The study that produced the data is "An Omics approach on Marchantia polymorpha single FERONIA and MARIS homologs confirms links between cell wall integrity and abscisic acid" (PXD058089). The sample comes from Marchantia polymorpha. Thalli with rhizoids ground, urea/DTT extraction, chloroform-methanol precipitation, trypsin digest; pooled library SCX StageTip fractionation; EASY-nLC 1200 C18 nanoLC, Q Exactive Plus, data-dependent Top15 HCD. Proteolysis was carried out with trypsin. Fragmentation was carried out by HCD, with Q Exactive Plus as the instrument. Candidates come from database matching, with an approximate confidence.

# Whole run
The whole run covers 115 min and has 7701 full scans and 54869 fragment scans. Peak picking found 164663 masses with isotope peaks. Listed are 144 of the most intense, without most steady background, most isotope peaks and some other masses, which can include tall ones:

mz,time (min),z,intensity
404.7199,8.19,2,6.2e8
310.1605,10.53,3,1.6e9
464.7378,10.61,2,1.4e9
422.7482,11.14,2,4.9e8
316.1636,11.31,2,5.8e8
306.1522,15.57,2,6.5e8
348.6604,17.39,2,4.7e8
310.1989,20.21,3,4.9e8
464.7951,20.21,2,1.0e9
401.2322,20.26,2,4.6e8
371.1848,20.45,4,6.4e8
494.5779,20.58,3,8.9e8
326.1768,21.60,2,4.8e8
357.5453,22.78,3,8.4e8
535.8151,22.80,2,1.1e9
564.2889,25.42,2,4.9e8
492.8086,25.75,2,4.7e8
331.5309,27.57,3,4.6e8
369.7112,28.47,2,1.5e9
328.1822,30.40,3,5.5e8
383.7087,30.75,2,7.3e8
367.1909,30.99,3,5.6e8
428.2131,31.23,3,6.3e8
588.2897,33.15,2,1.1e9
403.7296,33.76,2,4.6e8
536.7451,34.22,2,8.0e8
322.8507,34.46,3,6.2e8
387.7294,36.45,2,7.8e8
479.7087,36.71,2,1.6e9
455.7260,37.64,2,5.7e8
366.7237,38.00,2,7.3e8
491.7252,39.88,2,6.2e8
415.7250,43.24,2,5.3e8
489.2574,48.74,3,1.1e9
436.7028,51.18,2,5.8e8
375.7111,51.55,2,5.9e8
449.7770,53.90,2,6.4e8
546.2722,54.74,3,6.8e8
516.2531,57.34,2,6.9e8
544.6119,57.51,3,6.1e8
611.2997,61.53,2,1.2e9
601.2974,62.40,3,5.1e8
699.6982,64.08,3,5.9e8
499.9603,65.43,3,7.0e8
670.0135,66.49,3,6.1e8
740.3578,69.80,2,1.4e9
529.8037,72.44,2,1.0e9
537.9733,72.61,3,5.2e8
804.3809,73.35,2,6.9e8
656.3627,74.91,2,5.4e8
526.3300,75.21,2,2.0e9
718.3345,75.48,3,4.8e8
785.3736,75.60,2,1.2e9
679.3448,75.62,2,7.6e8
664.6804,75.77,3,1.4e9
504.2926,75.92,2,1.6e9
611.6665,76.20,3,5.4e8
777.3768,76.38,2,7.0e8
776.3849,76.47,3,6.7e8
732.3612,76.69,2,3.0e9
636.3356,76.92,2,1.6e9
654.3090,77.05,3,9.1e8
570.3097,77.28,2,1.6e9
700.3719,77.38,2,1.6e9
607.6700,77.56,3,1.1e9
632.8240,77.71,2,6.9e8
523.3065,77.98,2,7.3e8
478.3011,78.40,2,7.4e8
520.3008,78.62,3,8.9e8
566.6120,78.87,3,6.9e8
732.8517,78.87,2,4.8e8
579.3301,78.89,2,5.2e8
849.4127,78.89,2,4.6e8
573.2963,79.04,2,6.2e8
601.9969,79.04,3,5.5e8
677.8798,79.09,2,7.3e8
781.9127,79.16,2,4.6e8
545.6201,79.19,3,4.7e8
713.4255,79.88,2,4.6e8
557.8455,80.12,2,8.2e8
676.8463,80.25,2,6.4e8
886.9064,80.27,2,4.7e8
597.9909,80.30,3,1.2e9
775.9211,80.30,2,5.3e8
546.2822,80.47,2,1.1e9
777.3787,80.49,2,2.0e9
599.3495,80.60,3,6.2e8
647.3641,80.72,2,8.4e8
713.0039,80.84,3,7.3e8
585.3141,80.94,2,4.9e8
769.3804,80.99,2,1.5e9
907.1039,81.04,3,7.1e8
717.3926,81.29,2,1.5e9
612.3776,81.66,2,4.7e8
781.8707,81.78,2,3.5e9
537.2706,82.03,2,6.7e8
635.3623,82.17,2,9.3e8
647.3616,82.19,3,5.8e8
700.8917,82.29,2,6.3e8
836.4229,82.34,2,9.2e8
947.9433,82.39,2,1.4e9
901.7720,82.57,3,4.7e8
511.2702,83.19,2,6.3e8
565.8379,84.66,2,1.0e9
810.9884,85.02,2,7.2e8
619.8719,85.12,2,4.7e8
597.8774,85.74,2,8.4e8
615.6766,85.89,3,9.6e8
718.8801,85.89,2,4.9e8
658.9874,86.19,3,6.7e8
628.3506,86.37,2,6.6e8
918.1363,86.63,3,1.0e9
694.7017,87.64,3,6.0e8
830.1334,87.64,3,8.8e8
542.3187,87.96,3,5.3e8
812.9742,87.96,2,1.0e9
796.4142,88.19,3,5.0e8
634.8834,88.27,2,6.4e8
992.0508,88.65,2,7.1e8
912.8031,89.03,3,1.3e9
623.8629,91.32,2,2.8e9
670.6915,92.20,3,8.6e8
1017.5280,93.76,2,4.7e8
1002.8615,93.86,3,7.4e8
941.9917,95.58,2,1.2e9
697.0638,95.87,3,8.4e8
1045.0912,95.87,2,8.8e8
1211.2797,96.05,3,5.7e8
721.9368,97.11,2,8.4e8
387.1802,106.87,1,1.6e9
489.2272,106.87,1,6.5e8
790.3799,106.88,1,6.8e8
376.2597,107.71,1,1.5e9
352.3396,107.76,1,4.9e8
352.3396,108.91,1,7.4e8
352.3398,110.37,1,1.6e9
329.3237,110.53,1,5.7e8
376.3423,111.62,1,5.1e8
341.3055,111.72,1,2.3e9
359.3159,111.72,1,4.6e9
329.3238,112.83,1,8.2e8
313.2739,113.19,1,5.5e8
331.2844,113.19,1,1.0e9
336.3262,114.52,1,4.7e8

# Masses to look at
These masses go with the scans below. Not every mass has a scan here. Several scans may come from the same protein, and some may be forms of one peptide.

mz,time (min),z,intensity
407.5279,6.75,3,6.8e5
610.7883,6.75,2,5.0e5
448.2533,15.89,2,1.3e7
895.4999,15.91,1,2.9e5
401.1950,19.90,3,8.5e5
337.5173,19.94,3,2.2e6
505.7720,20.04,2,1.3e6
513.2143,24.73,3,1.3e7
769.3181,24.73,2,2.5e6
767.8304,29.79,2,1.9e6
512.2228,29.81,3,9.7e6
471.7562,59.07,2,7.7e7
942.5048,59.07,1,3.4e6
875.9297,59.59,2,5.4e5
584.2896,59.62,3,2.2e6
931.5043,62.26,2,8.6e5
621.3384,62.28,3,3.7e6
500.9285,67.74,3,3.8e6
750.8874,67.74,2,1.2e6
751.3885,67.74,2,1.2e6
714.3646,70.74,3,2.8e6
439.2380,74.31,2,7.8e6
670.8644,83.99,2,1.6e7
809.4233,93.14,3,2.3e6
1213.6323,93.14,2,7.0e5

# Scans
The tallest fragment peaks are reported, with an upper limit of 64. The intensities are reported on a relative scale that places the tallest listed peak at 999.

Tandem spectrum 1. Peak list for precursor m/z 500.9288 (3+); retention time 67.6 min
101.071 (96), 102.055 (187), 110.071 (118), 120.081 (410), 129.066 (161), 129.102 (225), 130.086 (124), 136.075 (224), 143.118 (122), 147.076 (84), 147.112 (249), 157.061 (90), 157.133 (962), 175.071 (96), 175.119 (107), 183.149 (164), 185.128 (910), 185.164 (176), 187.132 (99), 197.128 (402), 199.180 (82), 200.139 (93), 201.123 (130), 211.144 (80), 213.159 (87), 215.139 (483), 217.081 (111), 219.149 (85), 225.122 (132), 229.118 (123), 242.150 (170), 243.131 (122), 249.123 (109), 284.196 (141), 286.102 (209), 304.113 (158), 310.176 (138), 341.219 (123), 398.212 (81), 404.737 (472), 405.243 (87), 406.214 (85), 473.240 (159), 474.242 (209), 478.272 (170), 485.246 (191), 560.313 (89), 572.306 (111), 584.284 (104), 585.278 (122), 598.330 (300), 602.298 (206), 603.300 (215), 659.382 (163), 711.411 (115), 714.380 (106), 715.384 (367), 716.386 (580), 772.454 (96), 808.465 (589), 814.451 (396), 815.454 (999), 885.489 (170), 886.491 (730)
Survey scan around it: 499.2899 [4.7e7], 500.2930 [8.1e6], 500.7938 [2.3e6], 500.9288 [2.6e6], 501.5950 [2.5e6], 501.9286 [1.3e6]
Proposed peptide: EISSEFPIISHGGK (99%)
From: Uncharacterized protein (Mp_1g01130, A0AAF6AK76)
Assigned peaks:
101.071 96 ?
102.055 187 a1
110.071 118 imm. H
120.081 410 imm. F
129.066 161 ?
129.102 225 y1-H2O
130.086 124 y1-NH3
136.075 224 ?
143.118 122 ?
147.076 84 ?
147.112 249 y1
157.061 90 ?
157.133 962 ?
175.071 96 ?
175.119 107 ?
183.149 164 ?
185.128 910 ?
185.164 176 ?
187.132 99 ?
197.128 402 ?
199.180 82 ?
200.139 93 ?
201.123 130 ?
211.144 80 ?
213.159 87 ?
215.139 483 a2
217.081 111 ?
219.149 85 ?
225.122 132 b2-H2O
229.118 123 ?
242.150 170 ?
243.131 122 b2
249.123 109 ?
284.196 141 ?
286.102 209 internal-SSE-H2O
304.113 158 internal-SSE
310.176 138 ?
341.219 123 ?
398.212 81 y4
404.737 472 y8 2+
405.243 87 ?
406.214 85 ?
473.240 159 ?
474.242 209 ?
478.272 170 y9 2+
485.246 191 y5
560.313 89 ?
572.306 111 ?
584.284 104 ?
585.278 122 ?
598.330 300 y6
602.298 206 ?
603.300 215 ?
659.382 163 ?
711.411 115 y7
714.380 106 ?
715.384 367 ?
716.386 580 ?
772.454 96 ?
808.465 589 y8
814.451 396 ?
815.454 999 ?
885.489 170 ?
886.491 730 ?

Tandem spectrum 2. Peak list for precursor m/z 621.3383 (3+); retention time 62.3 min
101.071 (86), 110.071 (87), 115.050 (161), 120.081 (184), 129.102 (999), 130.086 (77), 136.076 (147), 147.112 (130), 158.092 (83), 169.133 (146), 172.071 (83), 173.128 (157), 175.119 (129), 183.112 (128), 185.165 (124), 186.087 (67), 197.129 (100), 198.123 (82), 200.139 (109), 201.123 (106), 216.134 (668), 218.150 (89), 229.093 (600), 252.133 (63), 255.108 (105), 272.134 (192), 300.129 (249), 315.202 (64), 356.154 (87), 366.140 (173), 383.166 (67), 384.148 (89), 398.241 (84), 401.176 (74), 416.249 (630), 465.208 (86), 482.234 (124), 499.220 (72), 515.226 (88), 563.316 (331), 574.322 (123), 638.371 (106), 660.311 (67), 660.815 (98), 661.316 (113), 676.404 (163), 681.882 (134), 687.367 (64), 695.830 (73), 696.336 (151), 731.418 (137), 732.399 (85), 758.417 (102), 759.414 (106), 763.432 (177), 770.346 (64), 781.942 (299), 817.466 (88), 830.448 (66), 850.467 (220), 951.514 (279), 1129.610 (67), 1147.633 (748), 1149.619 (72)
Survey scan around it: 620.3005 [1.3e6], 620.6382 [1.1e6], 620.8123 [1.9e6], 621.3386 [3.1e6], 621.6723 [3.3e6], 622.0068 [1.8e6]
Proposed peptide: GGNATVSKPVTSSLFPTAK (99%)
From: Protein transport protein sec16 (AXG93_2490s1400, A0A176W5R0)
Assigned peaks:
101.071 86 ?
110.071 87 ?
115.050 161 b2
120.081 184 imm. F
129.102 999 y1-H2O
130.086 77 y1-NH3
136.076 147 ?
147.112 130 y1
158.092 83 internal-NA-CO
169.133 146 internal-PV-CO
172.071 83 internal-GN
173.128 157 ?
175.119 129 ?
183.112 128 ?
185.165 124 ?
186.087 67 internal-NA
197.129 100 internal-PV
198.123 82 internal-SK-H2O
200.139 109 y2-H2O
201.123 106 y2-NH3
216.134 668 internal-SK
218.150 89 y2
229.093 600 b3
252.133 63 ?
255.108 105 ?
272.134 192 a4
300.129 249 b4
315.202 64 internal-VSK
356.154 87 ?
366.140 173 ?
383.166 67 b5-H2O
384.148 89 b5-NH3
398.241 84 y4-H2O
401.176 74 b5
416.249 630 y4
465.208 86 ?
482.234 124 b6-H2O
499.220 72 ?
515.226 88 ?
563.316 331 y5
574.322 123 y11 2+
638.371 106 y12 2+
660.311 67 ?
660.815 98 ?
661.316 113 ?
676.404 163 y6
681.882 134 y13 2+
687.367 64 ?
695.830 73 ?
696.336 151 ?
731.418 137 y14 2+
732.399 85 ?
758.417 102 ?
759.414 106 ?
763.432 177 y7
770.346 64 ?
781.942 299 y15 2+
817.466 88 y16 2+
830.448 66 ?
850.467 220 y8
951.514 279 y9
1129.610 67 y11-H2O
1147.633 748 y11
1149.619 72 ?

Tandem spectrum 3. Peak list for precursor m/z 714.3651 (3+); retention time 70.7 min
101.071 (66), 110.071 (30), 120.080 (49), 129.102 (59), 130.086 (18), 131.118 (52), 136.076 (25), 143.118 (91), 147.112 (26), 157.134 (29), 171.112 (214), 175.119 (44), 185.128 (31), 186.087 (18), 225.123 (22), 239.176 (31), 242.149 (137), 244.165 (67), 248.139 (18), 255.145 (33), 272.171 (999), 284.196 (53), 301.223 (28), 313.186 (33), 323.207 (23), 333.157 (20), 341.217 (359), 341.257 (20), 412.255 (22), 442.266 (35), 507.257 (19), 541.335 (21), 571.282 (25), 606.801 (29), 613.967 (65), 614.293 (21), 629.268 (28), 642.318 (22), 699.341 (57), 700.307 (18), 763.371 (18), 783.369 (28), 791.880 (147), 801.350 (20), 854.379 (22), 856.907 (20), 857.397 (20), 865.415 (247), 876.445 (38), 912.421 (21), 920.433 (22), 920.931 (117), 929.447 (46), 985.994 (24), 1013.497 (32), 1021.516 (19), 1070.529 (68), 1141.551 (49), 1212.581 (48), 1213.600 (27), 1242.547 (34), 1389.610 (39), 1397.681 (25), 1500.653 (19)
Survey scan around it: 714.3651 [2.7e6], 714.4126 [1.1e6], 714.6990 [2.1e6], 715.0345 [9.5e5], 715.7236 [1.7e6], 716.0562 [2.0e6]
Proposed peptide: VALQFGQNAAAGHYGDVTPPK (99%)
From: AB hydrolase-1 domain-containing protein (AXG93_3569s1140, A0A176WHT0)
Assigned peaks:
101.071 66 imm. Q
110.071 30 imm. H
120.080 49 imm. F
129.102 59 y1-H2O
130.086 18 y1-NH3
131.118 52 ?
136.076 25 imm. Y
143.118 91 a2
147.112 26 y1
157.134 29 internal-AL-CO
171.112 214 b2
175.119 44 ?
185.128 31 internal-AL
186.087 18 internal-GQ
225.123 22 ?
239.176 31 ?
242.149 137 internal-LQ
244.165 67 y2
248.139 18 ?
255.145 33 ?
272.171 999 ?
284.196 53 b3
301.223 28 ?
313.186 33 internal-ALQ
323.207 23 y3-H2O
333.157 20 internal-QFG
341.217 359 y3
341.257 20 ?
412.255 22 b4
442.266 35 y4
507.257 19 y9 2+
541.335 21 y5
571.282 25 y11 2+
606.801 29 y12 2+
613.967 65 ?
614.293 21 ?
629.268 28 ?
642.318 22 y13 2+
699.341 57 y14 2+
700.307 18 ?
763.371 18 y15 2+
783.369 28 y16-NH3 2+
791.880 147 y16 2+
801.350 20 ?
854.379 22 ?
856.907 20 y17-NH3 2+
857.397 20 ?
865.415 247 y17 2+
876.445 38 y8
912.421 21 ?
920.433 22 y18-H2O 2+
920.931 117 y18-NH3 2+
929.447 46 y18 2+
985.994 24 y19 2+
1013.497 32 y9
1021.516 19 y20 2+
1070.529 68 y10
1141.551 49 y11
1212.581 48 y12
1213.600 27 ?
1242.547 34 ?
1389.610 39 ?
1397.681 25 y14
1500.653 19 ?

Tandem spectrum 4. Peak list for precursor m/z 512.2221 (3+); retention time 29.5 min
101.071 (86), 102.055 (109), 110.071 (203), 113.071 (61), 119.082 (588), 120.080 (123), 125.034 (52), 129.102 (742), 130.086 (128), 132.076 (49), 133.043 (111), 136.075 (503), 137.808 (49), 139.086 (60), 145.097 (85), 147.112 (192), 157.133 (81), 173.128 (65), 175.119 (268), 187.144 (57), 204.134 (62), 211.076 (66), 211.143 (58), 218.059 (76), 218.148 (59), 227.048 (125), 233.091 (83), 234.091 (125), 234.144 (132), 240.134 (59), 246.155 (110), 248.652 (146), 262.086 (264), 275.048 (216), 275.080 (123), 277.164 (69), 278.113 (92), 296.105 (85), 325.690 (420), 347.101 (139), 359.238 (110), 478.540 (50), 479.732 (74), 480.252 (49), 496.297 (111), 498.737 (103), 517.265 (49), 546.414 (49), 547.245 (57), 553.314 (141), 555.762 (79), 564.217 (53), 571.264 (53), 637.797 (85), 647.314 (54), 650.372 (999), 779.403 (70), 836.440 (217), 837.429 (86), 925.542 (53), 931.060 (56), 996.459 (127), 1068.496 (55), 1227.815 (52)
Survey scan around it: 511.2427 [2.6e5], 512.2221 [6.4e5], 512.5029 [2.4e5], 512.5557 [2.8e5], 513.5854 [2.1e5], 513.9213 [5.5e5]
Proposed peptide: TC(+57.02)YNC(+57.02)GEPGHIAR (99%)
From: Uncharacterized protein (Mp_1g04040, A0AAF6ALA9)
Assigned peaks:
101.071 86 ?
102.055 109 imm. E
110.071 203 imm. H
113.071 61 ?
119.082 588 ?
120.080 123 ?
125.034 52 ?
129.102 742 ?
130.086 128 ?
132.076 49 ?
133.043 111 imm. C(cam)
136.075 503 imm. Y
137.808 49 ?
139.086 60 ?
145.097 85 ?
147.112 192 ?
157.133 81 ?
173.128 65 ?
175.119 268 y1
187.144 57 ?
204.134 62 ?
211.076 66 ?
211.143 58 ?
218.059 76 internal-C(+57.02)G
218.148 59 ?
227.048 125 ?
233.091 83 ?
234.091 125 a2
234.144 132 ?
240.134 59 ?
246.155 110 y2
248.652 146 y4 2+
262.086 264 b2
275.048 216 ?
275.080 123 internal-NC(+57.02)
277.164 69 y5 2+
278.113 92 internal-YN
296.105 85 ?
325.690 420 y6 2+
347.101 139 internal-C(+57.02)GE
359.238 110 y3
478.540 50 y12 3+
479.732 74 ?
480.252 49 ?
496.297 111 y4
498.737 103 y9 2+
517.265 49 ?
546.414 49 ?
547.245 57 y10-NH3 2+
553.314 141 y5
555.762 79 y10 2+
564.217 53 ?
571.264 53 ?
637.797 85 ?
647.314 54 ?
650.372 999 y6
779.403 70 y7
836.440 217 y8
837.429 86 ?
925.542 53 ?
931.060 56 ?
996.459 127 y9
1068.496 55 ?
1227.815 52 ?

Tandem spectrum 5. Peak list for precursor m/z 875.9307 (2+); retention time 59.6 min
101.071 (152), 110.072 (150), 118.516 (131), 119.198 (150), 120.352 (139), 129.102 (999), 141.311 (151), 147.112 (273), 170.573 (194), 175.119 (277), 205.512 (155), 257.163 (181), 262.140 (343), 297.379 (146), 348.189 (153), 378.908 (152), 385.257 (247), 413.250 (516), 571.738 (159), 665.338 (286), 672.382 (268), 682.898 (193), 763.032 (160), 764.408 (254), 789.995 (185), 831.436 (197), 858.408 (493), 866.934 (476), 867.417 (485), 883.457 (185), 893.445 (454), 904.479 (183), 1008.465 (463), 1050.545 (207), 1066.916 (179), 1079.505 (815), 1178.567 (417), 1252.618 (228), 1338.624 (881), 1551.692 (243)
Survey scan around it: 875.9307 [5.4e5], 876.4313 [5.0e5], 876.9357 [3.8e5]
Proposed peptide: KAGGVC(+57.02)VADEVQTGFGR (99%)
From: alanine--glyoxylate transaminase (AXG93_3337s1000, A0A176W3M4)
Assigned peaks:
101.071 152 imm. Q
110.072 150 ?
118.516 131 ?
119.198 150 ?
120.352 139 ?
129.102 999 ?
141.311 151 ?
147.112 273 ?
170.573 194 ?
175.119 277 y1
205.512 155 ?
257.163 181 b3
262.140 343 ?
297.379 146 ?
348.189 153 ?
378.908 152 ?
385.257 247 a5
413.250 516 b5
571.738 159 ?
665.338 286 y6
672.382 268 ?
682.898 193 ?
763.032 160 ?
764.408 254 y7
789.995 185 ?
831.436 197 ?
858.408 493 b9
866.934 476 p-H2O 2+
867.417 485 p-NH3 2+
883.457 185 ?
893.445 454 y8
904.479 183 ?
1008.465 463 y9
1050.545 207 ?
1066.916 179 ?
1079.505 815 y10
1178.567 417 y11
1252.618 228 ?
1338.624 881 y12
1551.692 243 y15

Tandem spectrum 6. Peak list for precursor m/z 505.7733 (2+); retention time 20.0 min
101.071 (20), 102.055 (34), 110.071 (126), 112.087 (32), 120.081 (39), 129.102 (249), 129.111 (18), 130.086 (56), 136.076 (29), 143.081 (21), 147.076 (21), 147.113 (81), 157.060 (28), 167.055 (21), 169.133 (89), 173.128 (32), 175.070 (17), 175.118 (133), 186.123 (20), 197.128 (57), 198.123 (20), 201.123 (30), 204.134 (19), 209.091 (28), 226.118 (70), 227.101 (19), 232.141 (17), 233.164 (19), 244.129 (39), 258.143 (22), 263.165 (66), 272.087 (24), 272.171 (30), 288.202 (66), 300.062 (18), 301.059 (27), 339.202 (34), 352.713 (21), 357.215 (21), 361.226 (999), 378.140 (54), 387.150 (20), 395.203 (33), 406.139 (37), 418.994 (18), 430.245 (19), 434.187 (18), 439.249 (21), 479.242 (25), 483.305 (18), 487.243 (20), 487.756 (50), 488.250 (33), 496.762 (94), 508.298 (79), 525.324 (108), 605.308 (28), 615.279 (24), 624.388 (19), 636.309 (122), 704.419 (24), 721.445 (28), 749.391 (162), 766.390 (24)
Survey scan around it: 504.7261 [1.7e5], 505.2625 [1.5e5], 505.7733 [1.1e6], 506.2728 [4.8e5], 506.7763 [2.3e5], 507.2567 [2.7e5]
Proposed peptide: SSDPVPRPR (98%)
From: Uncharacterized protein (Mp_1g01130, A0AAF6AK76)
Assigned peaks:
101.071 20 ?
102.055 34 ?
110.071 126 ?
112.087 32 imm. R-NH3
120.081 39 ?
129.102 249 ?
129.111 18 imm. R
130.086 56 ?
136.076 29 ?
143.081 21 ?
147.076 21 a2
147.113 81 ?
157.060 28 b2-H2O
167.055 21 ?
169.133 89 internal-PV-CO
173.128 32 ?
175.070 17 b2
175.118 133 y1
186.123 20 ?
197.128 57 internal-PV
198.123 20 ?
201.123 30 ?
204.134 19 ?
209.091 28 ?
226.118 70 ?
227.101 19 ?
232.141 17 ?
233.164 19 ?
244.129 39 ?
258.143 22 ?
263.165 66 y4 2+
272.087 24 b3-H2O
272.171 30 y2
288.202 66 ?
300.062 18 ?
301.059 27 ?
339.202 34 ?
352.713 21 y6-NH3 2+
357.215 21 ?
361.226 999 y6 2+
378.140 54 ?
387.150 20 b4
395.203 33 ?
406.139 37 ?
418.994 18 ?
430.245 19 ?
434.187 18 ?
439.249 21 ?
479.242 25 ?
483.305 18 ?
487.243 20 ?
487.756 50 ?
488.250 33 ?
496.762 94 p-H2O 2+
508.298 79 y4-NH3
525.324 108 y4
605.308 28 ?
615.279 24 ?
624.388 19 y5
636.309 122 ?
704.419 24 y6-NH3
721.445 28 y6
749.391 162 ?
766.390 24 ?

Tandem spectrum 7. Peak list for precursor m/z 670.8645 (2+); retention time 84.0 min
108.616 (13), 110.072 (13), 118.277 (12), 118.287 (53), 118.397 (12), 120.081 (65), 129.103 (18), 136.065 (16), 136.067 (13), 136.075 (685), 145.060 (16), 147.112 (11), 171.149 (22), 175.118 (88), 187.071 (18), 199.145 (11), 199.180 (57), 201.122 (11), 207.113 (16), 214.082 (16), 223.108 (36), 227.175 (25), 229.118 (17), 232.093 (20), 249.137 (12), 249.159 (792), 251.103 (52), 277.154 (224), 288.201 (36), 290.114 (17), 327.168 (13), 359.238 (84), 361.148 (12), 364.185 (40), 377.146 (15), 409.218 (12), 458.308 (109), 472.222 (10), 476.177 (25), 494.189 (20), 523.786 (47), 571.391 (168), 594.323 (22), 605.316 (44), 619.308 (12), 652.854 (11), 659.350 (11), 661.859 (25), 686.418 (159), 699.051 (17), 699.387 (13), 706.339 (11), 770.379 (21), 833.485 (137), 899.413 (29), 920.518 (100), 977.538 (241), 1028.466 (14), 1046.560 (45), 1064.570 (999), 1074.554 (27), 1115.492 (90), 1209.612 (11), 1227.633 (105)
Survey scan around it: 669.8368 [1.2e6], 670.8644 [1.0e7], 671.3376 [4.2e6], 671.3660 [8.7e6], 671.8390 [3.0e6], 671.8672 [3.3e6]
Proposed peptide: LYSGSFDIVALR (99%)
From: alanine--glyoxylate transaminase (AXG93_3337s1000, A0A176W3M4)
Assigned peaks:
108.616 13 ?
110.072 13 ?
118.277 12 ?
118.287 53 ?
118.397 12 ?
120.081 65 imm. F
129.103 18 ?
136.065 16 ?
136.067 13 ?
136.075 685 imm. Y
145.060 16 internal-SG
147.112 11 ?
171.149 22 ?
175.118 88 y1
187.071 18 ?
199.145 11 ?
199.180 57 ?
201.122 11 internal-DI-CO
207.113 16 ?
214.082 16 internal-SGS-H2O
223.108 36 internal-YS-CO
227.175 25 ?
229.118 17 internal-DI
232.093 20 internal-SGS
249.137 12 ?
249.159 792 a2
251.103 52 internal-YS
277.154 224 b2
288.201 36 y2
290.114 17 ?
327.168 13 ?
359.238 84 y3
361.148 12 ?
364.185 40 b3
377.146 15 ?
409.218 12 ?
458.308 109 y4
472.222 10 ?
476.177 25 ?
494.189 20 ?
523.786 47 y10-H2O 2+
571.391 168 y5
594.323 22 ?
605.316 44 y11-H2O 2+
619.308 12 ?
652.854 11 ?
659.350 11 ?
661.859 25 p-H2O 2+
686.418 159 y6
699.051 17 ?
699.387 13 ?
706.339 11 ?
770.379 21 ?
833.485 137 y7
899.413 29 ?
920.518 100 y8
977.538 241 y9
1028.466 14 ?
1046.560 45 y10-H2O
1064.570 999 y10
1074.554 27 ?
1115.492 90 ?
1209.612 11 y11-H2O
1227.633 105 y11

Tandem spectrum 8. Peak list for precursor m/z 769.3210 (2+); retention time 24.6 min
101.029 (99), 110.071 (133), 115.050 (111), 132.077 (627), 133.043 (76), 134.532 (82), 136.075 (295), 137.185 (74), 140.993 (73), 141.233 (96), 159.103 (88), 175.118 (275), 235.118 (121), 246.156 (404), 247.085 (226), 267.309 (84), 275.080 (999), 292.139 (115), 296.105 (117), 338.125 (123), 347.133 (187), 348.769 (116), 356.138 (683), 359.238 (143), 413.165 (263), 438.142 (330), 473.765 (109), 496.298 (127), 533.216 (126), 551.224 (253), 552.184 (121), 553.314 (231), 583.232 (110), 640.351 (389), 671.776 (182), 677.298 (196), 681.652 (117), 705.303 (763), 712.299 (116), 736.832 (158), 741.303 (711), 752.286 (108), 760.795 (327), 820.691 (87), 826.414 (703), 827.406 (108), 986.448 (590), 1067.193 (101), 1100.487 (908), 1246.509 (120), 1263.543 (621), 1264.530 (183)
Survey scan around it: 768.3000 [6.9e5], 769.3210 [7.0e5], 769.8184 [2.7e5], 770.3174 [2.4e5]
Proposed peptide: NC(+57.02)YNC(+57.02)GESGHLAR (99%)
From: Uncharacterized protein (Mp_1g04040, A0AAF6ALA9)
Assigned peaks:
101.029 99 ?
110.071 133 imm. H
115.050 111 ?
132.077 627 ?
133.043 76 imm. C(cam)
134.532 82 ?
136.075 295 imm. Y
137.185 74 ?
140.993 73 ?
141.233 96 ?
159.103 88 ?
175.118 275 y1
235.118 121 ?
246.156 404 y2
247.085 226 a2
267.309 84 ?
275.080 999 b2
292.139 115 ?
296.105 117 ?
338.125 123 ?
347.133 187 ?
348.769 116 ?
356.138 683 ?
359.238 143 y3
413.165 263 ?
438.142 330 b3
473.765 109 ?
496.298 127 y4
533.216 126 ?
551.224 253 ?
552.184 121 b4
553.314 231 y5
583.232 110 ?
640.351 389 y6
671.776 182 ?
677.298 196 ?
681.652 117 ?
705.303 763 ?
712.299 116 y12 2+
736.832 158 ?
741.303 711 ?
752.286 108 ?
760.795 327 p-NH3 2+
820.691 87 ?
826.414 703 y8
827.406 108 ?
986.448 590 y9
1067.193 101 ?
1100.487 908 y10
1246.509 120 y11-NH3
1263.543 621 y11
1264.530 183 ?

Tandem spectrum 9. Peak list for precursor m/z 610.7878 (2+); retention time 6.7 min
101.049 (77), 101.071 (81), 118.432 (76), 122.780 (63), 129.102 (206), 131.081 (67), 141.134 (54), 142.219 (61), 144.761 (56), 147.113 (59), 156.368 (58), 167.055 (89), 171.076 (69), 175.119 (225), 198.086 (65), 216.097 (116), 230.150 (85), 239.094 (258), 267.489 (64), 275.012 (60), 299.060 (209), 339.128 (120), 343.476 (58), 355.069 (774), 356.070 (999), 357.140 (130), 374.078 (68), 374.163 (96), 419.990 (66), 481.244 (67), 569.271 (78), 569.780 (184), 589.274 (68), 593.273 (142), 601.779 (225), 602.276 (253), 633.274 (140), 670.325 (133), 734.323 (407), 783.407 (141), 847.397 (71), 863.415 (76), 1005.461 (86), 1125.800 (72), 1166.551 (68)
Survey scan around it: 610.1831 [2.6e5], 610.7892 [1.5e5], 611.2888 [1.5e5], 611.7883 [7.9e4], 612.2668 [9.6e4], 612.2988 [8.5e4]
Proposed peptide: QSGTITSSM(+15.99)HR (90%)
From: Protein transport protein sec16 (AXG93_2490s1400, A0A176W5R0)
Assigned peaks:
101.049 77 ?
101.071 81 a1
118.432 76 ?
122.780 63 ?
129.102 206 ?
131.081 67 ?
141.134 54 ?
142.219 61 ?
144.761 56 ?
147.113 59 ?
156.368 58 ?
167.055 89 ?
171.076 69 ?
175.119 225 y1
198.086 65 b2-H2O
216.097 116 b2
230.150 85 ?
239.094 258 ?
267.489 64 ?
275.012 60 ?
299.060 209 ?
339.128 120 ?
343.476 58 ?
355.069 774 ?
356.070 999 ?
357.140 130 b4-NH3
374.078 68 ?
374.163 96 b4
419.990 66 ?
481.244 67 ?
569.271 78 y5-CH4SO
569.780 184 ?
589.274 68 ?
593.273 142 ?
601.779 225 p-H2O 2+
602.276 253 p-NH3 2+
633.274 140 y5
670.325 133 y6-CH4SO
734.323 407 y6
783.407 141 y7-CH4SO
847.397 71 y7
863.415 76 ?
1005.461 86 y9
1125.800 72 ?
1166.551 68 ?

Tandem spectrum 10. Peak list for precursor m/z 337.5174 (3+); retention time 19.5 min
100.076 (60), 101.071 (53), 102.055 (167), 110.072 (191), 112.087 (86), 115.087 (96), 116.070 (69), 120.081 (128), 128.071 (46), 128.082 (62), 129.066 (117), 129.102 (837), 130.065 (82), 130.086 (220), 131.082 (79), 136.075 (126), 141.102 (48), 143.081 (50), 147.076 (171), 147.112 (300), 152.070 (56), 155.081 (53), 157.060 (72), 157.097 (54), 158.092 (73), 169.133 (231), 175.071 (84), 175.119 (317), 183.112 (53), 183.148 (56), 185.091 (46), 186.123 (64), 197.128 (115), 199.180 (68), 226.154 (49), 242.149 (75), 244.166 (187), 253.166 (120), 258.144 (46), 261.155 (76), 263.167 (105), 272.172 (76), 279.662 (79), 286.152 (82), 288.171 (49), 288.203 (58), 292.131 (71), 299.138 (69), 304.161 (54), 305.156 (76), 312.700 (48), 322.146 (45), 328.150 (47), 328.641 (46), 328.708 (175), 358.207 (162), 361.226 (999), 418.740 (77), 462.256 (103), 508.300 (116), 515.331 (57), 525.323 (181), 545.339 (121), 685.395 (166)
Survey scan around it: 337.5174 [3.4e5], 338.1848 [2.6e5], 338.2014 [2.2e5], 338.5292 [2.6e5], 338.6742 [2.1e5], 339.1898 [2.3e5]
Same neutral mass as scan 6, in a different charge state and at about the same time. Shared peaks include that scan's b2, y1, y2, y4, y4 2+ and y6 2+.
Proposed peptide: SSDPVPRPR (99%)
From: Uncharacterized protein (Mp_1g01130, A0AAF6AK76)
Assigned peaks:
100.076 60 ?
101.071 53 ?
102.055 167 ?
110.072 191 ?
112.087 86 imm. R-NH3
115.087 96 ?
116.070 69 ?
120.081 128 ?
128.071 46 ?
128.082 62 ?
129.066 117 ?
129.102 837 ?
130.065 82 ?
130.086 220 ?
131.082 79 ?
136.075 126 ?
141.102 48 ?
143.081 50 ?
147.076 171 a2
147.112 300 ?
152.070 56 ?
155.081 53 ?
157.060 72 b2-H2O
157.097 54 ?
158.092 73 y1-NH3
169.133 231 ?
175.071 84 b2
175.119 317 y1
183.112 53 ?
183.148 56 ?
185.091 46 ?
186.123 64 ?
197.128 115 ?
199.180 68 ?
226.154 49 ?
242.149 75 ?
244.166 187 ?
253.166 120 ?
258.144 46 ?
261.155 76 ?
263.167 105 y4 2+
272.172 76 y2
279.662 79 ?
286.152 82 ?
288.171 49 ?
288.203 58 ?
292.131 71 ?
299.138 69 ?
304.161 54 ?
305.156 76 ?
312.700 48 y5 2+
322.146 45 ?
328.150 47 ?
328.641 46 ?
328.708 175 ?
358.207 162 ?
361.226 999 y6 2+
418.740 77 y7 2+
462.256 103 y8 2+
508.300 116 y4-NH3
515.331 57 ?
525.323 181 y4
545.339 121 ?
685.395 166 ?

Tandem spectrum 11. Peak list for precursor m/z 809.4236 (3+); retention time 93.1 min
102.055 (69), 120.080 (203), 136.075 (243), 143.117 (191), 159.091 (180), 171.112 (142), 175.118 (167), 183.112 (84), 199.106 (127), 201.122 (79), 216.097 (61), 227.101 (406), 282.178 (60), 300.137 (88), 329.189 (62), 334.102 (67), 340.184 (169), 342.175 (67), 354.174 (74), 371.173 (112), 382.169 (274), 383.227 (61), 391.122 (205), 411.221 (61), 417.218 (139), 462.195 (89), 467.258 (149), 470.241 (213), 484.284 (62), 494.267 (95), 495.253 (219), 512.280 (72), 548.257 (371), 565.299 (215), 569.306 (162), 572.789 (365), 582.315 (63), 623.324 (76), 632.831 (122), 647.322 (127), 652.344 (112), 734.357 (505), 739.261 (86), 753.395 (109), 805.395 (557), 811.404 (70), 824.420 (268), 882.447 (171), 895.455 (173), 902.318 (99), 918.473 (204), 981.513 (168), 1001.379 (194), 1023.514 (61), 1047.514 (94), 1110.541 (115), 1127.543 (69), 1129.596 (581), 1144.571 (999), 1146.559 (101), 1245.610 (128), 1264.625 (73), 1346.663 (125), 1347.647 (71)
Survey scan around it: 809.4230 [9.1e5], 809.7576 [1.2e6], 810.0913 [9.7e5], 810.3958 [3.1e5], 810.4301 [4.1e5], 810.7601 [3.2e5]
Proposed peptide: GIGNGLPMAAVVTTPEIASVMNQR (99%)
From: alanine--glyoxylate transaminase (AXG93_3337s1000, A0A176W3M4)
Assigned peaks:
102.055 69 imm. E
120.080 203 ?
136.075 243 ?
143.117 191 a2
159.091 180 ?
171.112 142 b2
175.118 167 y1
183.112 84 internal-VT-H2O
199.106 127 internal-TP
201.122 79 internal-VT
216.097 61 ?
227.101 406 internal-PE
282.178 60 ?
300.137 88 internal-PMA
329.189 62 ?
334.102 67 ?
340.184 169 internal-PEI
342.175 67 b4
354.174 74 ?
371.173 112 internal-PMAA
382.169 274 b5-NH3
383.227 61 ?
391.122 205 ?
411.221 61 internal-PEIA
417.218 139 y3
462.195 89 ?
467.258 149 ?
470.241 213 internal-PMAAV
484.284 62 a6
494.267 95 b6-H2O
495.253 219 b6-NH3
512.280 72 b6
548.257 371 y4
565.299 215 ?
569.306 162 internal-PMAAVV
572.789 365 y10 2+
582.315 63 ?
623.324 76 ?
632.831 122 ?
647.322 127 y5
652.344 112 ?
734.357 505 y6
739.261 86 ?
753.395 109 ?
805.395 557 y7
811.404 70 b9
824.420 268 ?
882.447 171 b10
895.455 173 ?
902.318 99 ?
918.473 204 y8
981.513 168 b11
1001.379 194 ?
1023.514 61 ?
1047.514 94 y9
1110.541 115 ?
1127.543 69 y10-NH3
1129.596 581 ?
1144.571 999 y10
1146.559 101 ?
1245.610 128 y11
1264.625 73 ?
1346.663 125 y12
1347.647 71 ?

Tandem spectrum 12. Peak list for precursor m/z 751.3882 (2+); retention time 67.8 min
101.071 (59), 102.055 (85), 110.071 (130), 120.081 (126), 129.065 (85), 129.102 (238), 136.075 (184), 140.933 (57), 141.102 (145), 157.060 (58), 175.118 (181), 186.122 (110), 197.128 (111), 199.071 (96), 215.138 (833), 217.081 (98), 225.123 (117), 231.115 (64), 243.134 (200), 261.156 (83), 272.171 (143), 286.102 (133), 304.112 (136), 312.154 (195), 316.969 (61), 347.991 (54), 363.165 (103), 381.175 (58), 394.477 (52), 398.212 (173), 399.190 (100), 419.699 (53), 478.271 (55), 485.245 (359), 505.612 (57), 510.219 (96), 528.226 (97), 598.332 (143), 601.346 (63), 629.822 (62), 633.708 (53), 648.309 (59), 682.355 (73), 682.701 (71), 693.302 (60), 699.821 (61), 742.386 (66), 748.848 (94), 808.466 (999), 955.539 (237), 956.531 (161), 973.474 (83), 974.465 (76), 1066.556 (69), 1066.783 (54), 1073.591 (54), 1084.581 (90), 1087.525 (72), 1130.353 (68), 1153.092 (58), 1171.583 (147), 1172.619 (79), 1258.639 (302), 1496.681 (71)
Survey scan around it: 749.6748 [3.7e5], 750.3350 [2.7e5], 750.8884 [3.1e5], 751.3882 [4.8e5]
Proposed peptide: EISSEFPIISHGGK selected as M+1 (99%)
From: Uncharacterized protein (Mp_1g01130, A0AAF6AK76)
Assigned peaks:
101.071 59 ?
102.055 85 a1
110.071 130 imm. H
120.081 126 imm. F
129.065 85 ?
129.102 238 y1-H2O
136.075 184 ?
140.933 57 ?
141.102 145 ?
157.060 58 ?
175.118 181 ?
186.122 110 y2-H2O
197.128 111 ?
199.071 96 internal-SE-H2O
215.138 833 a2
217.081 98 internal-SE
225.123 117 b2-H2O
231.115 64 ?
243.134 200 b2
261.156 83 y3
272.171 143 ?
286.102 133 internal-SSE-H2O
304.112 136 internal-SSE
312.154 195 b3-H2O
316.969 61 ?
347.991 54 ?
363.165 103 ?
381.175 58 ?
394.477 52 ?
398.212 173 y4
399.190 100 b4-H2O
419.699 53 ?
478.271 55 y9 2+
485.245 359 y5
505.612 57 ?
510.219 96 ?
528.226 97 b5-H2O
598.332 143 y6
601.346 63 ?
629.822 62 y12 2+
633.708 53 ?
648.309 59 ?
682.355 73 ?
682.701 71 ?
693.302 60 b6
699.821 61 ?
742.386 66 ?
748.848 94 ?
808.466 999 y8
955.539 237 y9
956.531 161 ?
973.474 83 ?
974.465 76 ?
1066.556 69 y10-H2O
1066.783 54 ?
1073.591 54 ?
1084.581 90 y10
1087.525 72 ?
1130.353 68 ?
1153.092 58 ?
1171.583 147 ?
1172.619 79 ?
1258.639 302 y12
1496.681 71 ?

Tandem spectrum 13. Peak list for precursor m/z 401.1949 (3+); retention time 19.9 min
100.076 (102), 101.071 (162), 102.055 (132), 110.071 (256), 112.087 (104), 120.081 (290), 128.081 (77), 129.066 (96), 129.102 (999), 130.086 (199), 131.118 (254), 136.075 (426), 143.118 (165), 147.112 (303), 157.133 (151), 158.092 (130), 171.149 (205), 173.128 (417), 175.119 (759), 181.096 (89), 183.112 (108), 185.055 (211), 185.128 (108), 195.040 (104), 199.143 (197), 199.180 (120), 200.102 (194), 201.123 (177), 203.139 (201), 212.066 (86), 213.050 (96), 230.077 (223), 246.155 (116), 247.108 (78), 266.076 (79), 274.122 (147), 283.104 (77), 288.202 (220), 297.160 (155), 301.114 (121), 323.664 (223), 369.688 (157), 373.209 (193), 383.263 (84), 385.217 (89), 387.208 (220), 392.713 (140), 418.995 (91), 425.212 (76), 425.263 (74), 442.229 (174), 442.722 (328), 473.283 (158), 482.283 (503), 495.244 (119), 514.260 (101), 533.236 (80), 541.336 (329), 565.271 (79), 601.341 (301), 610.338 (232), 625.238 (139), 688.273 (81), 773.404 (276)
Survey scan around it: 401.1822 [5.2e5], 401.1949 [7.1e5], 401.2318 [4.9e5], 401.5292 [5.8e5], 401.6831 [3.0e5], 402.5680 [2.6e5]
Proposed peptide: DNAQYQGHIR (99%)
From: Rhodanese domain-containing protein (Mp_5g13200, A0AAF6BHV6)
Assigned peaks:
100.076 102 ?
101.071 162 imm. Q
102.055 132 ?
110.071 256 imm. H
112.087 104 imm. R-NH3
120.081 290 ?
128.081 77 ?
129.066 96 ?
129.102 999 ?
130.086 199 ?
131.118 254 ?
136.075 426 imm. Y
143.118 165 ?
147.112 303 ?
157.133 151 ?
158.092 130 y1-NH3
171.149 205 ?
173.128 417 ?
175.119 759 y1
181.096 89 ?
183.112 108 ?
185.055 211 ?
185.128 108 ?
195.040 104 ?
199.143 197 ?
199.180 120 ?
200.102 194 ?
201.123 177 ?
203.139 201 ?
212.066 86 b2-H2O
213.050 96 b2-NH3
230.077 223 b2
246.155 116 ?
247.108 78 ?
266.076 79 ?
274.122 147 ?
283.104 77 b3-H2O
288.202 220 y2
297.160 155 y5-NH3 2+
301.114 121 b3
323.664 223 ?
369.688 157 ?
373.209 193 ?
383.263 84 ?
385.217 89 ?
387.208 220 y6 2+
392.713 140 ?
418.995 91 ?
425.212 76 ?
425.263 74 y3
442.229 174 ?
442.722 328 y7-NH3 2+
473.283 158 ?
482.283 503 y4
495.244 119 ?
514.260 101 ?
533.236 80 ?
541.336 329 ?
565.271 79 ?
601.341 301 ?
610.338 232 y5
625.238 139 ?
688.273 81 ?
773.404 276 y6

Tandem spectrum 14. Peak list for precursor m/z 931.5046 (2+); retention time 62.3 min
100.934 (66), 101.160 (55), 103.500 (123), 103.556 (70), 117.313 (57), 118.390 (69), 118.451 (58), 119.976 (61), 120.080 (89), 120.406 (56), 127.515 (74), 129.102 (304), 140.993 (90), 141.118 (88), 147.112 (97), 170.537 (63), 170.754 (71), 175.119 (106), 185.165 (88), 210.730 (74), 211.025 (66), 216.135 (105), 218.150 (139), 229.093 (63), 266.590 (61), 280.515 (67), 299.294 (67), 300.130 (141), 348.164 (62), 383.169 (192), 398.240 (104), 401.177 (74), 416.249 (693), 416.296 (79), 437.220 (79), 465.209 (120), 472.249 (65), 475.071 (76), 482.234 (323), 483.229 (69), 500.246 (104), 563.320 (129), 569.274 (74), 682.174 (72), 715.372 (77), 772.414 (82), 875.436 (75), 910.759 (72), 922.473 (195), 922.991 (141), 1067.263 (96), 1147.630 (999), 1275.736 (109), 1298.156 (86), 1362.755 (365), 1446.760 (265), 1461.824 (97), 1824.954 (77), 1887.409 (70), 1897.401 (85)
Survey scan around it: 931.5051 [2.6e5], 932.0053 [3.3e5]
Same neutral mass as scan 2, in a different charge state and at about the same time. The peaks in common include scan 2's b3, b4, b5, y1, y2, y4, y5 and y11.
Proposed peptide: GGNATVSKPVTSSLFPTAK (99%)
From: Protein transport protein sec16 (AXG93_2490s1400, A0A176W5R0)
Assigned peaks:
100.934 66 ?
101.160 55 ?
103.500 123 ?
103.556 70 ?
117.313 57 ?
118.390 69 ?
118.451 58 ?
119.976 61 ?
120.080 89 imm. F
120.406 56 ?
127.515 74 ?
129.102 304 y1-H2O
140.993 90 ?
141.118 88 ?
147.112 97 y1
170.537 63 ?
170.754 71 ?
175.119 106 ?
185.165 88 ?
210.730 74 ?
211.025 66 ?
216.135 105 internal-SK
218.150 139 y2
229.093 63 b3
266.590 61 ?
280.515 67 ?
299.294 67 ?
300.130 141 b4
348.164 62 ?
383.169 192 b5-H2O
398.240 104 y4-H2O
401.177 74 b5
416.249 693 y4
416.296 79 ?
437.220 79 ?
465.209 120 ?
472.249 65 a6
475.071 76 ?
482.234 323 b6-H2O
483.229 69 ?
500.246 104 b6
563.320 129 y5
569.274 74 b7-H2O
682.174 72 ?
715.372 77 b8
772.414 82 b16 2+
875.436 75 ?
910.759 72 ?
922.473 195 ?
922.991 141 p-NH3 2+
1067.263 96 ?
1147.630 999 y11
1275.736 109 y12
1298.156 86 ?
1362.755 365 y13
1446.760 265 b15
1461.824 97 y14
1824.954 77 ?
1887.409 70 ?
1897.401 85 ?

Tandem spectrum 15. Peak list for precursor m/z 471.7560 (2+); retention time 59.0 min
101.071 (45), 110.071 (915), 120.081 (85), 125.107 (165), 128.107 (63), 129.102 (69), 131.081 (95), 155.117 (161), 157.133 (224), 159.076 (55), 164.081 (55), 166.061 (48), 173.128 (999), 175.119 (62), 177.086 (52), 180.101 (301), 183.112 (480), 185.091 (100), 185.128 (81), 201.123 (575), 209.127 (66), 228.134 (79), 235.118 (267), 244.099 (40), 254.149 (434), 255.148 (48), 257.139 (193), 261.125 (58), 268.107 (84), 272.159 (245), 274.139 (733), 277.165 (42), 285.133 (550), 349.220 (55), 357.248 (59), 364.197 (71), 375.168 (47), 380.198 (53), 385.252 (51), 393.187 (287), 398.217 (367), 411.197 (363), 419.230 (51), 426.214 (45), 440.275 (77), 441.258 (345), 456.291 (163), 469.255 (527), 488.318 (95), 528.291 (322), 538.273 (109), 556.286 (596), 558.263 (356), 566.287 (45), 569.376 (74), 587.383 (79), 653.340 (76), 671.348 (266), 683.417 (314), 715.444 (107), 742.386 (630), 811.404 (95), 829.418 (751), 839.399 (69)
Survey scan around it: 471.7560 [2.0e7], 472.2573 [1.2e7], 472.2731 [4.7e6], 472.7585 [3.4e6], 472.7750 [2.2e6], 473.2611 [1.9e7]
Proposed peptide: LSAIFHPSA (99%)
From: Uncharacterized protein (AXG93_3751s1060, A0A176W0X1)
Assigned peaks:
101.071 45 ?
110.071 915 imm. H
120.081 85 imm. F
125.107 165 ?
128.107 63 ?
129.102 69 ?
131.081 95 ?
155.117 161 ?
157.133 224 internal-AI-CO
159.076 55 y2-H2O
164.081 55 ?
166.061 48 ?
173.128 999 a2
175.119 62 ?
177.086 52 y2
180.101 301 ?
183.112 480 b2-H2O
185.091 100 internal-PS
185.128 81 internal-AI
201.123 575 b2
209.127 66 ?
228.134 79 ?
235.118 267 internal-HP
244.099 40 ?
254.149 434 b3-H2O
255.148 48 ?
257.139 193 internal-FH-CO
261.125 58 ?
268.107 84 ?
272.159 245 b3
274.139 733 y3
277.165 42 ?
285.133 550 internal-FH
349.220 55 ?
357.248 59 ?
364.197 71 ?
375.168 47 ?
380.198 53 ?
385.252 51 ?
393.187 287 y4-H2O
398.217 367 internal-IFH
411.197 363 y4
419.230 51 internal-SAIF
426.214 45 ?
440.275 77 ?
441.258 345 ?
456.291 163 ?
469.255 527 internal-AIFH
488.318 95 ?
528.291 322 ?
538.273 109 ?
556.286 596 ?
558.263 356 y5
566.287 45 ?
569.376 74 ?
587.383 79 ?
653.340 76 y6-H2O
671.348 266 y6
683.417 314 ?
715.444 107 ?
742.386 630 y7
811.404 95 y8-H2O
829.418 751 y8
839.399 69 ?

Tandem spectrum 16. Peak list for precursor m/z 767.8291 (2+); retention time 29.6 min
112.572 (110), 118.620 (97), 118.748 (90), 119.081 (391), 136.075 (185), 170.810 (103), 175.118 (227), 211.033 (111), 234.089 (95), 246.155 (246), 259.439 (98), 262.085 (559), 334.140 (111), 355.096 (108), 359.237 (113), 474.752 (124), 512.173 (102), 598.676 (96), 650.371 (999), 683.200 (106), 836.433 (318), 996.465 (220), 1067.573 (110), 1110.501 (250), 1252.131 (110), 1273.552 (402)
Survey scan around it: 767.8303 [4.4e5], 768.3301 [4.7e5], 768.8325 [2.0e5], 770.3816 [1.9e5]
Same neutral mass as scan 4, at another charge and at about the same time. Shared peaks include that scan's b2, y1, y2, y3, y6, y8 and y9.
Proposed peptide: TC(+57.02)YNC(+57.02)GEPGHIAR (99%)
From: Uncharacterized protein (Mp_1g04040, A0AAF6ALA9)
Assigned peaks:
112.572 110 ?
118.620 97 ?
118.748 90 ?
119.081 391 ?
136.075 185 imm. Y
170.810 103 ?
175.118 227 y1
211.033 111 ?
234.089 95 a2
246.155 246 y2
259.439 98 ?
262.085 559 b2
334.140 111 ?
355.096 108 ?
359.237 113 y3
474.752 124 ?
512.173 102 ?
598.676 96 ?
650.371 999 y6
683.200 106 ?
836.433 318 y8
996.465 220 y9
1067.573 110 ?
1110.501 250 y10
1252.131 110 ?
1273.552 402 ?

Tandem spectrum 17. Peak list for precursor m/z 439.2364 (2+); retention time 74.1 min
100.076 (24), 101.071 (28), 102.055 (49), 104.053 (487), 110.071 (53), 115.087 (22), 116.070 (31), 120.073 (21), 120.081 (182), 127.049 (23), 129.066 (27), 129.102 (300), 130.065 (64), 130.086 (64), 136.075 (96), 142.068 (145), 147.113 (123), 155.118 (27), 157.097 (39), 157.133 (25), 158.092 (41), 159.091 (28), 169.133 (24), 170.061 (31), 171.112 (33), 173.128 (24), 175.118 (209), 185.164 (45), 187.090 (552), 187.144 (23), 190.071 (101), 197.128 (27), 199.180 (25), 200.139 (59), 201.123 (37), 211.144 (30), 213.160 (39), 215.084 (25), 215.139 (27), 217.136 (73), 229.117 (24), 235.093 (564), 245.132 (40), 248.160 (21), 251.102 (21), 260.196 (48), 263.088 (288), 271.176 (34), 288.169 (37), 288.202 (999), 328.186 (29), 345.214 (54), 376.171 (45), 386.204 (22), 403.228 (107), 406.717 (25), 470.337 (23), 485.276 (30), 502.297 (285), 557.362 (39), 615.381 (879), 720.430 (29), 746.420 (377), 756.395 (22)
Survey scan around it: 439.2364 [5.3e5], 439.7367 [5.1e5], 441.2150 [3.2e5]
Proposed peptide: MMLVDLR (99%)
From: AB hydrolase-1 domain-containing protein (AXG93_3569s1140, A0A176WHT0)
Assigned peaks:
100.076 24 ?
101.071 28 ?
102.055 49 ?
104.053 487 imm. M
110.071 53 ?
115.087 22 ?
116.070 31 ?
120.073 21 ?
120.081 182 ?
127.049 23 ?
129.066 27 ?
129.102 300 ?
130.065 64 ?
130.086 64 ?
136.075 96 ?
142.068 145 ?
147.113 123 ?
155.118 27 ?
157.097 39 ?
157.133 25 ?
158.092 41 y1-NH3
159.091 28 ?
169.133 24 ?
170.061 31 ?
171.112 33 ?
173.128 24 ?
175.118 209 y1
185.164 45 internal-LV-CO
187.090 552 ?
187.144 23 ?
190.071 101 ?
197.128 27 ?
199.180 25 ?
200.139 59 ?
201.123 37 internal-DL-CO
211.144 30 ?
213.160 39 internal-LV
215.084 25 ?
215.139 27 ?
217.136 73 internal-ML-CO
229.117 24 internal-DL
235.093 564 a2
245.132 40 internal-ML
248.160 21 ?
251.102 21 ?
260.196 48 ?
263.088 288 b2
271.176 34 y2-NH3
288.169 37 ?
288.202 999 y2
328.186 29 internal-LVD
345.214 54 ?
376.171 45 b3
386.204 22 y3-NH3
403.228 107 y3
406.717 25 ?
470.337 23 ?
485.276 30 ?
502.297 285 y4
557.362 39 ?
615.381 879 y5
720.430 29 ?
746.420 377 y6
756.395 22 ?

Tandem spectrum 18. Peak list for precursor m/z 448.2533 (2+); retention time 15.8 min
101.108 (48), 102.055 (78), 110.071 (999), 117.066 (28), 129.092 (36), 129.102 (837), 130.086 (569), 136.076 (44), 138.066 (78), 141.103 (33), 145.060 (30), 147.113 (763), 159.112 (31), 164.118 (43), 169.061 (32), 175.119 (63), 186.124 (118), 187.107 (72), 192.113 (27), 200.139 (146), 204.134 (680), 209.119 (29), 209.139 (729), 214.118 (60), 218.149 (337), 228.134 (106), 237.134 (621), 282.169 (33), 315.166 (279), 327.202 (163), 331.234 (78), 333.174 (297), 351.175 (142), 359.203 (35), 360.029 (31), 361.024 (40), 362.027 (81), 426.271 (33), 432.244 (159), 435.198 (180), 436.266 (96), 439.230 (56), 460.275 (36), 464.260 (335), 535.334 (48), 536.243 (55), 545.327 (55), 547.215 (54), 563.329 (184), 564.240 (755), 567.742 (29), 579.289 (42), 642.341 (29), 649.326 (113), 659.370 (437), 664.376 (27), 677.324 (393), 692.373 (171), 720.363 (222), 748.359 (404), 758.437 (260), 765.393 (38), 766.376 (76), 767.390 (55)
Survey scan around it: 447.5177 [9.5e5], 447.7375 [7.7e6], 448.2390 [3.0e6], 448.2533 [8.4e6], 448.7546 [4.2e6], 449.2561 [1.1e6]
Proposed peptide: HVNIVEGK (99%)
From: alanine--glyoxylate transaminase (AXG93_3337s1000, A0A176W3M4)
Assigned peaks:
101.108 48 imm. K
102.055 78 imm. E
110.071 999 imm. H
117.066 28 ?
129.092 36 ?
129.102 837 y1-H2O
130.086 569 y1-NH3
136.076 44 ?
138.066 78 ?
141.103 33 ?
145.060 30 ?
147.113 763 y1
159.112 31 ?
164.118 43 ?
169.061 32 ?
175.119 63 ?
186.124 118 y2-H2O
187.107 72 y2-NH3
192.113 27 ?
200.139 146 internal-NI-CO
204.134 680 y2
209.119 29 ?
209.139 729 a2
214.118 60 internal-VN
218.149 337 ?
228.134 106 internal-NI
237.134 621 b2
282.169 33 b5 2+
315.166 279 y3-H2O
327.202 163 internal-VNI
331.234 78 ?
333.174 297 y3
351.175 142 b3
359.203 35 ?
360.029 31 ?
361.024 40 ?
362.027 81 ?
426.271 33 internal-VNIV
432.244 159 y4
435.198 180 ?
436.266 96 a4
439.230 56 ?
460.275 36 ?
464.260 335 b4
535.334 48 a5
536.243 55 ?
545.327 55 y5
547.215 54 ?
563.329 184 b5
564.240 755 ?
567.742 29 ?
579.289 42 ?
642.341 29 y6-NH3
649.326 113 ?
659.370 437 y6
664.376 27 a6
677.324 393 ?
692.373 171 b6
720.363 222 ?
748.359 404 ?
758.437 260 y7
765.393 38 ?
766.376 76 ?
767.390 55 ?
Likely co-fragmented peptide: RYDEIAK, charge 2, m/z 447.74; its peaks: 218.149 y2, 331.234 y3, 435.198 b3, 460.275 y4, 564.240 b4, 677.324 b5, 748.359 b6

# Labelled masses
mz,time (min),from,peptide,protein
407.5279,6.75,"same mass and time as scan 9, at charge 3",QSGTITSSM(+15.99)HR,Protein transport protein sec16 (A0A176W5R0)
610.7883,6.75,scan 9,QSGTITSSM(+15.99)HR,Protein transport protein sec16 (A0A176W5R0)
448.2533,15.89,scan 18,HVNIVEGK,alanine--glyoxylate transaminase (A0A176W3M4)
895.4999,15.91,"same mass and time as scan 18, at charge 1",HVNIVEGK,alanine--glyoxylate transaminase (A0A176W3M4)
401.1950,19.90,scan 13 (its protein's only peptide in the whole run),DNAQYQGHIR,Rhodanese domain-containing protein (A0AAF6BHV6) (rests on one peptide)
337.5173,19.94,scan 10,SSDPVPRPR,Uncharacterized protein (A0AAF6AK76)
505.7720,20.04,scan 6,SSDPVPRPR,Uncharacterized protein (A0AAF6AK76)
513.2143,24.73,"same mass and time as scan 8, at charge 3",NC(+57.02)YNC(+57.02)GESGHLAR,Uncharacterized protein (A0AAF6ALA9)
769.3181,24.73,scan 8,NC(+57.02)YNC(+57.02)GESGHLAR,Uncharacterized protein (A0AAF6ALA9)
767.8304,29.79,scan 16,TC(+57.02)YNC(+57.02)GEPGHIAR,Uncharacterized protein (A0AAF6ALA9)
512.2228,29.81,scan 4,TC(+57.02)YNC(+57.02)GEPGHIAR,Uncharacterized protein (A0AAF6ALA9)
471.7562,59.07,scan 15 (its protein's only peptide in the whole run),LSAIFHPSA,Uncharacterized protein (A0A176W0X1) (rests on one peptide)
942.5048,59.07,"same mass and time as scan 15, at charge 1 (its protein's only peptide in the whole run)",LSAIFHPSA,Uncharacterized protein (A0A176W0X1) (rests on one peptide)
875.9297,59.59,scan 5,KAGGVC(+57.02)VADEVQTGFGR,alanine--glyoxylate transaminase (A0A176W3M4)
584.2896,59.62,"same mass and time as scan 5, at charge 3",KAGGVC(+57.02)VADEVQTGFGR,alanine--glyoxylate transaminase (A0A176W3M4)
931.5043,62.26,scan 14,GGNATVSKPVTSSLFPTAK,Protein transport protein sec16 (A0A176W5R0)
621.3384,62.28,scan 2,GGNATVSKPVTSSLFPTAK,Protein transport protein sec16 (A0A176W5R0)
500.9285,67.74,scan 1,EISSEFPIISHGGK,Uncharacterized protein (A0AAF6AK76)
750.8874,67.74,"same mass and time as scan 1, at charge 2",EISSEFPIISHGGK,Uncharacterized protein (A0AAF6AK76)
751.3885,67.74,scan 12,EISSEFPIISHGGK selected as M+1,Uncharacterized protein (A0AAF6AK76)
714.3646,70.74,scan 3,VALQFGQNAAAGHYGDVTPPK,AB hydrolase-1 domain-containing protein (A0A176WHT0)
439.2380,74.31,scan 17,MMLVDLR,AB hydrolase-1 domain-containing protein (A0A176WHT0)
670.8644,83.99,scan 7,LYSGSFDIVALR,alanine--glyoxylate transaminase (A0A176W3M4)
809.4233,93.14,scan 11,GIGNGLPMAAVVTTPEIASVMNQR,alanine--glyoxylate transaminase (A0A176W3M4)
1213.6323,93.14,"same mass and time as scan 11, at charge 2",GIGNGLPMAAVVTTPEIASVMNQR,alanine--glyoxylate transaminase (A0A176W3M4)

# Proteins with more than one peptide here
- Scans 1, 6, 10 and 12: 2 peptides of Uncharacterized protein (Mp_1g01130, A0AAF6AK76). These scans cover residues 1373-1386 and 1488-1496 of its 1532 residues.
- Scans 2, 9 and 14: 2 peptides of Protein transport protein sec16 (AXG93_2490s1400, A0A176W5R0). These scans cover residues 1476-1494 and 1564-1574 of its 1733 residues.
- Scans 3 and 17: 2 peptides of AB hydrolase-1 domain-containing protein (AXG93_3569s1140, A0A176WHT0). These scans cover residues 94-100 and 147-167 of its 340 residues.
- Scans 4, 8 and 16: 2 peptides of Uncharacterized protein (Mp_1g04040, A0AAF6ALA9). These scans cover residues 136-148 and 171-183 of its 191 residues.
- Scans 5, 7, 11 and 18: 4 peptides of alanine--glyoxylate transaminase (AXG93_3337s1000, A0A176W3M4). These scans cover residues 87-94, 185-196, 292-308 and 331-354 of its 486 residues.